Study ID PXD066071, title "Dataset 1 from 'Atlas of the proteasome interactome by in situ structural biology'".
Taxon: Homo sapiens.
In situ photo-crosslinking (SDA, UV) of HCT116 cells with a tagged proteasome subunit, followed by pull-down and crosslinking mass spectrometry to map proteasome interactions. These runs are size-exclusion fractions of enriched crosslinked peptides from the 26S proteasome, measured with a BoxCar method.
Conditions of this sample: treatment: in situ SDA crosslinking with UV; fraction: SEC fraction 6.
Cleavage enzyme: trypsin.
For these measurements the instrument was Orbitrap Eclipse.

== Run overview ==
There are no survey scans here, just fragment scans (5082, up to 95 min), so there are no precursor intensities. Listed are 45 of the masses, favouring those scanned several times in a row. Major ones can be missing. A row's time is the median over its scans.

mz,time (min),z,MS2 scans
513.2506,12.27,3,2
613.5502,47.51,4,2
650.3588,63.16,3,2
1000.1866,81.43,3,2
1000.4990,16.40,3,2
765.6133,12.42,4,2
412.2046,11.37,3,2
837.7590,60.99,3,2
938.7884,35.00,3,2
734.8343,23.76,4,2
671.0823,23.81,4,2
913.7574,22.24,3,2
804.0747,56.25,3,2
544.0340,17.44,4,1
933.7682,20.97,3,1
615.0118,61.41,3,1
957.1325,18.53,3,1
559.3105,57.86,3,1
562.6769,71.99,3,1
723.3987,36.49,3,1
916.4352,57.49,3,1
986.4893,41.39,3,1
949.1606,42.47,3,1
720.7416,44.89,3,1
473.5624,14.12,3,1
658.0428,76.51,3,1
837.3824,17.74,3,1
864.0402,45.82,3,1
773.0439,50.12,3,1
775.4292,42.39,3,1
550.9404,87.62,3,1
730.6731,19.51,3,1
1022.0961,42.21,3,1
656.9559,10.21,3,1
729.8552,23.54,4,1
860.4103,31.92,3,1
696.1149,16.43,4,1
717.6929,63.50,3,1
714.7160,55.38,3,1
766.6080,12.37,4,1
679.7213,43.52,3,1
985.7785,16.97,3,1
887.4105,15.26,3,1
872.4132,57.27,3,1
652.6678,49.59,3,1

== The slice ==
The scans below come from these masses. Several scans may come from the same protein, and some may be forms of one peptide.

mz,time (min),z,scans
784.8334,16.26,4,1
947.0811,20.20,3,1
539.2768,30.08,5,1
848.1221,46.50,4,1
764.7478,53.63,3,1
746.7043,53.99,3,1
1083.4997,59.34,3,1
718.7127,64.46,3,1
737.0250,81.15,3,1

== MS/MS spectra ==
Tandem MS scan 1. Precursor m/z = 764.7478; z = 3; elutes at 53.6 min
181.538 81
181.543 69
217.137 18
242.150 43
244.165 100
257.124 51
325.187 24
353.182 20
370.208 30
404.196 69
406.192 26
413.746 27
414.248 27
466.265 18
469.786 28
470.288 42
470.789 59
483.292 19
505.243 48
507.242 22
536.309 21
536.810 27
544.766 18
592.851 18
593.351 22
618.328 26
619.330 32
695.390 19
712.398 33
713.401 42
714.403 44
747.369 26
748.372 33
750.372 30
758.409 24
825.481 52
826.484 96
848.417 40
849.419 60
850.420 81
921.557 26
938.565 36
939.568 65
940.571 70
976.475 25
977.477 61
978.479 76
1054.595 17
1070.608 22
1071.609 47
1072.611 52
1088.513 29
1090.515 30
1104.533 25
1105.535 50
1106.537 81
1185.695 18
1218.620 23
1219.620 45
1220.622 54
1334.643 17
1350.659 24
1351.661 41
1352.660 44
Sequences that fit: unassigned

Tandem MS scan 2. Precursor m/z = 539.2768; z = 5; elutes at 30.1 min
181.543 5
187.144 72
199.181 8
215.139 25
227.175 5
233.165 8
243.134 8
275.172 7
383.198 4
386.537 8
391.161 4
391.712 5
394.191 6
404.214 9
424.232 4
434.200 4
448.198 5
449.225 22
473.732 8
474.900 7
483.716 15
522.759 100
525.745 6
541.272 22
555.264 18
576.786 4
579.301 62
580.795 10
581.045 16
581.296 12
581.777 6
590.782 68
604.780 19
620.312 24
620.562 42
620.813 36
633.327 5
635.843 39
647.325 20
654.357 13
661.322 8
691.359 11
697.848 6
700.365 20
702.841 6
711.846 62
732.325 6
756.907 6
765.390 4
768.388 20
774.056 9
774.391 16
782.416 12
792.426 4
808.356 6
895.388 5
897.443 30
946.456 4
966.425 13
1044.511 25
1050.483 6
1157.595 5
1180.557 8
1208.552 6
Sequences that fit:
#1 TISAPHMHAYALELLFDQLHEGAK - 99%
From: Protein-L-isoaspartate(D-aspartate) O-methyltransferase (PCMT1, P22061)
Fragment ions: 187.144 [a2], 199.181 [int(LL-28)], 215.139 [b2], 227.175 [int(LL)], 243.134 [int(LE)], 275.172 [y3], 383.198 [y7-17^2+], 386.537 [y10^3+], 391.161 [int(FDQ)], 391.712 [y7^2+], 394.191 [b11^3+], 404.214 [y4], 424.232 [y11^3+], 449.225 [y8^2+], 473.732 [b9^2+], 474.900 [b13^3+], 522.759 [y9^2+], 541.272 [y5], 555.264 [b10^2+], 579.301 [y10^2+], 581.777 [b11-18^2+], 590.782 [b11^2+], 635.843 [y11^2+], 647.325 [b12^2+], 654.357 [y6], 691.359 [y12-18^2+], 700.365 [y12^2+], 702.841 [b13-18^2+], 711.846 [b13^2+], 756.907 [y13^2+], 765.390 [y7-17], 768.388 [b14^2+], 774.056 [y20^3+], 774.391 [y20^3+ 13C], 782.416 [y7], 792.426 [y14^2+], 897.443 [y8], 946.456 [b9], 1044.511 [y9], 1157.595 [y10], 1180.557 [b11]

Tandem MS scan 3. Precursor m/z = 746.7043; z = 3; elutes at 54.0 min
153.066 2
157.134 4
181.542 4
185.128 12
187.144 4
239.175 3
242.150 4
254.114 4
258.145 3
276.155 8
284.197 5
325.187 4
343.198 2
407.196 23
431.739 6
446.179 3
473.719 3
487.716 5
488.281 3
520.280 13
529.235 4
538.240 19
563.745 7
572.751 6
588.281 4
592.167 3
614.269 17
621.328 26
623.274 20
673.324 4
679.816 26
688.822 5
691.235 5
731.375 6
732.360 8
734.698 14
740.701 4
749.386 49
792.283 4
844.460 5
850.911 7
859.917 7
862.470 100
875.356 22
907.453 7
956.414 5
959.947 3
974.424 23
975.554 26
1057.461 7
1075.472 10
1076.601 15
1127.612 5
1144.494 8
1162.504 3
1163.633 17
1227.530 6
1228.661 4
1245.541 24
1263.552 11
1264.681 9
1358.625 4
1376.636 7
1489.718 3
Sequences that fit:
#1 SCLENSSRPTSTIWVSMLAR - 50%
From: DNA-directed RNA polymerase II subunit RPB2 (POLR2B, P30876), if the peptide is right
Fragment ions: 157.134 [int(LA-28)], 185.128 [int(LA)], 431.739 [y7^2+], 487.716 [b9^2+], 488.281 [y8^2+], 529.235 [b10-18^2+], 538.240 [b10^2+], 572.751 [b11-18^2+], 623.274 [b12-18^2+], 679.816 [b13-18^2+], 688.822 [b13^2+], 740.701 [parent-18^3+], 844.460 [y7-18], 862.470 [y7], 956.414 [b9-18], 974.424 [b9], 975.554 [y8], 1057.461 [b10-18], 1075.472 [b10], 1076.601 [y9], 1144.494 [b11-18], 1162.504 [b11], 1163.633 [y10], 1245.541 [b12-18], 1263.552 [b12], 1264.681 [y11], 1358.625 [b13-18], 1376.636 [b13]

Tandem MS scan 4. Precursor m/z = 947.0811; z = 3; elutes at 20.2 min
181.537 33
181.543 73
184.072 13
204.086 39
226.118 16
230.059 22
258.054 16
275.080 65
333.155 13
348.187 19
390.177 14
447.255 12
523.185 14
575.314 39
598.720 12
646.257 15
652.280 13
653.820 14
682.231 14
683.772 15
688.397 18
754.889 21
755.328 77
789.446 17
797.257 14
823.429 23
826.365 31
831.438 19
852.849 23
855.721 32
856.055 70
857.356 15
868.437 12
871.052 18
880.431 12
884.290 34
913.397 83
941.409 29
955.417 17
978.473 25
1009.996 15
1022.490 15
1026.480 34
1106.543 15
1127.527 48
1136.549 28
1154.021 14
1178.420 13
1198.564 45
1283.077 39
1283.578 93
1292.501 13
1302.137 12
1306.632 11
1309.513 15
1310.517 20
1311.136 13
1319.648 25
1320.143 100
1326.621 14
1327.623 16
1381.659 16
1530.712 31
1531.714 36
Sequences that fit:
#1 C(+57.02)NPYM(+15.99)DSPQSIGFQATISAPHMHAY - 98%
From: Protein-L-isoaspartate(D-aspartate) O-methyltransferase (PCMT1, P22061)
Fragment ions: 258.054 [b2-17], 275.080 [b2], 333.155 [int(GFQ)], 390.177 [y3], 523.185 [int(PYM(+15.99)D)], 682.231 [b5], 755.328 [y6], 797.257 [b6], 826.365 [y7], 855.721 [y23^3+], 856.055 [y23^3+ 13C], 884.290 [b7], 913.397 [y8], 941.409 [parent-17^3+], 978.473 [y18^2+], 1026.480 [y9], 1127.527 [y10], 1178.420 [b10-18], 1198.564 [y11], 1283.077 [y23^2+], 1283.578 [y23^2+ 13C], 1309.513 [b11], 1310.517 [b11 13C], 1326.621 [y12], 1327.623 [y12 13C], 1530.712 [y14], 1531.714 [y14 13C]

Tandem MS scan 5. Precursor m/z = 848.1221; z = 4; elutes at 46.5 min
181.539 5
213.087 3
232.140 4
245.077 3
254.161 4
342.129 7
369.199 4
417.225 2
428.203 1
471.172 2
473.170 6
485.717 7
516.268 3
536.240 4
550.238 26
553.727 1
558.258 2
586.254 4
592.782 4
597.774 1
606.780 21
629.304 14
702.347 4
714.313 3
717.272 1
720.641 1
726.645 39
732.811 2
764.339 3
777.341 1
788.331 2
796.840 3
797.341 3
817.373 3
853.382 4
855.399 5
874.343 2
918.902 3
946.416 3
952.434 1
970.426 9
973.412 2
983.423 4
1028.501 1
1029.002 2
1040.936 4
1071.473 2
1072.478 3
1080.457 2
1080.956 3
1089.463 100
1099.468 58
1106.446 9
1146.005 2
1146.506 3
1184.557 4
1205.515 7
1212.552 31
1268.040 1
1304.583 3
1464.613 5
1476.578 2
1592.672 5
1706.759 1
Sequences that fit:
#1 RPYPDPEDEIPDEMIQC(+57.02)VVC(+57.02)EDWFHGR - 99%
From: Putative E3 ubiquitin-protein ligase UBR7 (UBR7, Q8N806)
Fragment ions: 213.087 [int(PD)], 232.140 [y2], 245.077 [int(ED)], 254.161 [b2], 342.129 [int(DPE)], 369.199 [y3], 417.225 [b3], 428.203 [b7^2+], 471.172 [int(PEDE)], 473.170 [int(PDEM)], 485.717 [b8^2+], 516.268 [y4], 550.238 [b9^2+], 553.727 [y8^2+], 586.254 [int(PDEMI)], 597.774 [b10-18^2+], 606.780 [b10^2+], 629.304 [b5], 702.347 [y5], 714.313 [int(PDEMIQ)], 726.645 [y17^3+], 732.811 [y11^2+], 764.339 [y18^3+], 777.341 [b13^2+], 788.331 [y12-17^2+], 796.840 [y12^2+], 797.341 [y12^2+ 13C], 817.373 [y6], 853.382 [y13^2+], 855.399 [b7], 918.902 [y14^2+], 946.416 [y7], 970.426 [b8], 983.423 [y15^2+], 1040.936 [y16^2+], 1071.473 [a9], 1080.457 [y17-18^2+], 1080.956 [y17-17^2+], 1089.463 [y17^2+], 1099.468 [b9], 1106.446 [y8], 1146.005 [y18^2+], 1146.506 [y18^2+ 13C], 1184.557 [a10], 1205.515 [y9], 1212.552 [b10], 1268.040 [y20^2+], 1304.583 [y10], 1464.613 [y11], 1592.672 [y12]

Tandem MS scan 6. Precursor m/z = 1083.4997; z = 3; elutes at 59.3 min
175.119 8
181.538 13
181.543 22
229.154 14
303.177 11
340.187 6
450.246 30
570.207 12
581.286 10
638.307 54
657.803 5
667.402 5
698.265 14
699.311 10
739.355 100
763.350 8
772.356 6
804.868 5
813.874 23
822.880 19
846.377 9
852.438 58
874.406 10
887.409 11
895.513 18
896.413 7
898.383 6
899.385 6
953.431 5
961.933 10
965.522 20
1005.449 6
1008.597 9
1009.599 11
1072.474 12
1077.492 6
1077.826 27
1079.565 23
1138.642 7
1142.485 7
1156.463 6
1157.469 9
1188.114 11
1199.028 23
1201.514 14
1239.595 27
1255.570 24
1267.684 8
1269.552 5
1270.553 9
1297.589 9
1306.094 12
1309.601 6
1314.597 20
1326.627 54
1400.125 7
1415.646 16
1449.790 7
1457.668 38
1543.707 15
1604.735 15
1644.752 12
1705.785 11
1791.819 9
Sequences that fit:
#1 YSEYRFPEELTQTFMSC(+57.02)NLITGMFQR - 99%
From: Elongation factor 1-gamma (EEF1G, P26641)
Fragment ions: 175.119 [y1], 303.177 [y2], 450.246 [y3], 581.286 [y4], 638.307 [y5], 657.803 [b10^2+], 699.311 [b5], 739.355 [y6], 763.350 [b12-18^2+], 772.356 [b12^2+], 813.874 [b13-18^2+], 822.880 [b13^2+], 846.377 [b6], 852.438 [y7], 887.409 [b14-18^2+], 896.413 [b14^2+], 961.933 [b15^2+], 965.522 [y8], 1005.449 [b16^2+], 1072.474 [b8], 1077.492 [parent-18^3+], 1077.826 [parent-17^3+], 1079.565 [y9], 1142.485 [b18^2+], 1199.028 [b19^2+], 1201.514 [b9], 1239.595 [y10], 1255.570 [b20^2+], 1306.094 [b21^2+], 1309.601 [y11-17], 1314.597 [b10], 1326.627 [y11], 1400.125 [b23^2+], 1415.646 [b11], 1457.668 [y12], 1543.707 [b12], 1604.735 [y13], 1644.752 [b13], 1705.785 [y14], 1791.819 [b14]

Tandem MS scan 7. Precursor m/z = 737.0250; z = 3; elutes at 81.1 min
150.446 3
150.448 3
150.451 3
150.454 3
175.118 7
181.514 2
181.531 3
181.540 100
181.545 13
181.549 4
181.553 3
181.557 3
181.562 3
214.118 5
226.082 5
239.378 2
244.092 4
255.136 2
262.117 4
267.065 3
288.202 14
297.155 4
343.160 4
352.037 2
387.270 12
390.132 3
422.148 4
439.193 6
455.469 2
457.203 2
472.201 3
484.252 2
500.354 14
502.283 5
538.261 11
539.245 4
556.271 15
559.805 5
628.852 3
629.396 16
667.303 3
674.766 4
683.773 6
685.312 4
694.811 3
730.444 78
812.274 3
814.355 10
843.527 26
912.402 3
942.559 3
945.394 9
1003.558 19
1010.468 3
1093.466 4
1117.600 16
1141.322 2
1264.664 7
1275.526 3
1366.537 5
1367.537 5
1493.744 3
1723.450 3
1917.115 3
Sequences that fit:
#1 ENVNVEEMFNC(+57.02)ITELVLR - 99%
From: Ras-related protein Rab-35 (RAB35, Q15286)
Fragment ions: 175.118 [y1], 214.118 [int(NV)], 226.082 [b2-18], 244.092 [b2], 262.117 [int(FN)], 288.202 [y2], 343.160 [b3], 387.270 [y3], 390.132 [int(EEM)], 422.148 [int(FNC(+57.02))], 439.193 [b4-18], 457.203 [b4], 472.201 [int(NVEE)], 500.354 [y4], 502.283 [y8^2+], 538.261 [b5-18], 539.245 [b5-17], 556.271 [b5], 629.396 [y5], 667.303 [b6-18], 685.312 [b6], 730.444 [y6], 814.355 [b7], 843.527 [y7], 945.394 [b8], 1003.558 [y8], 1117.600 [y9], 1264.664 [y10], 1366.537 [b11], 1367.537 [b11 13C]

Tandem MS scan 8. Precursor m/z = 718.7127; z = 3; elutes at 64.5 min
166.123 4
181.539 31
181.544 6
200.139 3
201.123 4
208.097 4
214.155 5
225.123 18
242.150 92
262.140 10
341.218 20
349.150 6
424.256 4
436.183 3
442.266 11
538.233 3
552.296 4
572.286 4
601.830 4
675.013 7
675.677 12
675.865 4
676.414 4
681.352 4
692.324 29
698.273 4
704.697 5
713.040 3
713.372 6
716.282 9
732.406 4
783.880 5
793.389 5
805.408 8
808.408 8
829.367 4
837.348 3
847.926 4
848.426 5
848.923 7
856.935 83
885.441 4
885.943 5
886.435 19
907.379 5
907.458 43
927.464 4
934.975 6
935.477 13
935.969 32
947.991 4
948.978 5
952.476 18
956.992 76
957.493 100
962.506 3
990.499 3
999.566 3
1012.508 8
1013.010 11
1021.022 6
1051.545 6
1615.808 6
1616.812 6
Sequences that fit: no confident match

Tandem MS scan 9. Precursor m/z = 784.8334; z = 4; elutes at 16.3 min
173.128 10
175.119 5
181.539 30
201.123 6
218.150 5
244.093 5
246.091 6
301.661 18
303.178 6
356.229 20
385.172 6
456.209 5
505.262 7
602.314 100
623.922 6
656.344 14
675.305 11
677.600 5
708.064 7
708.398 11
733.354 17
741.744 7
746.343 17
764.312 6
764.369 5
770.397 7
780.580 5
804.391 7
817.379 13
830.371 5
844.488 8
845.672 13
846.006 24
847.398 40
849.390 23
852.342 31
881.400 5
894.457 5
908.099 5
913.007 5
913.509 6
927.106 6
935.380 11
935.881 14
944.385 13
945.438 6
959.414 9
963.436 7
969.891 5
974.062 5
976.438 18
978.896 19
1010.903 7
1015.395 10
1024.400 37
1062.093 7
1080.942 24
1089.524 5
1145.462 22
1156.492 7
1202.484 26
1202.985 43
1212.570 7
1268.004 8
Sequences that fit:
#1 SLEC(+57.02)VSHEVDSHYC(+57.02)PSC(+57.02)LENMPSAEAK - 90%
From: Dynactin subunit 4 (DCTN4, Q9UJW0)
Fragment ions: 173.128 [a2], 201.123 [b2], 218.150 [y2], 244.093 [int(EN)], 246.091 [int(NM)], 301.661 [y6^2+], 385.172 [int(PSAE)], 456.209 [int(PSAEA)], 505.262 [y5], 602.314 [y6], 733.354 [y7], 780.580 [parent-17^4+], 830.371 [y8-17], 845.672 [b21^3+], 846.006 [b21^3+ 13C], 847.398 [y8], 852.342 [b14^2+], 935.380 [b16-18^2+], 935.881 [b16-18^2+ 13C], 944.385 [b16^2+], 959.414 [y9-17], 976.438 [y9], 1015.395 [b17-18^2+], 1024.400 [b17^2+], 1080.942 [b18^2+], 1089.524 [y10], 1145.462 [b19^2+], 1156.492 [b10], 1202.484 [b20^2+], 1202.985 [b20^2+ 13C], 1268.004 [b21^2+]

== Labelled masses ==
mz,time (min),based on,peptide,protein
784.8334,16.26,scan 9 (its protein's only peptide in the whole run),SLEC(+57.02)VSHEVDSHYC(+57.02)PSC(+57.02)LENMPSAEAK,DCTN4 (rests on one peptide)
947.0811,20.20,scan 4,C(+57.02)NPYM(+15.99)DSPQSIGFQATISAPHMHAY,PCMT1
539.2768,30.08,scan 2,TISAPHMHAYALELLFDQLHEGAK,PCMT1
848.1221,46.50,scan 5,RPYPDPEDEIPDEMIQC(+57.02)VVC(+57.02)EDWFHGR,UBR7
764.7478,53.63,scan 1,unknown,-
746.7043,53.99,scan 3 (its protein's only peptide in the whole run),SCLENSSRPTSTIWVSMLAR (only a guess),"POLR2B, if the peptide is right (rests on one peptide)"
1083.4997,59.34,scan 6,YSEYRFPEELTQTFMSC(+57.02)NLITGMFQR,EEF1G
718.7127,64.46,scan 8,unknown,-
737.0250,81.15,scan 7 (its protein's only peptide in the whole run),ENVNVEEMFNC(+57.02)ITELVLR,RAB35 (rests on one peptide)

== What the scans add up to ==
- Scans 2 and 4: 2 peptides of Protein-L-isoaspartate(D-aspartate) O-methyltransferase (PCMT1, P22061). These scans cover residues 43-81 of its 227 residues.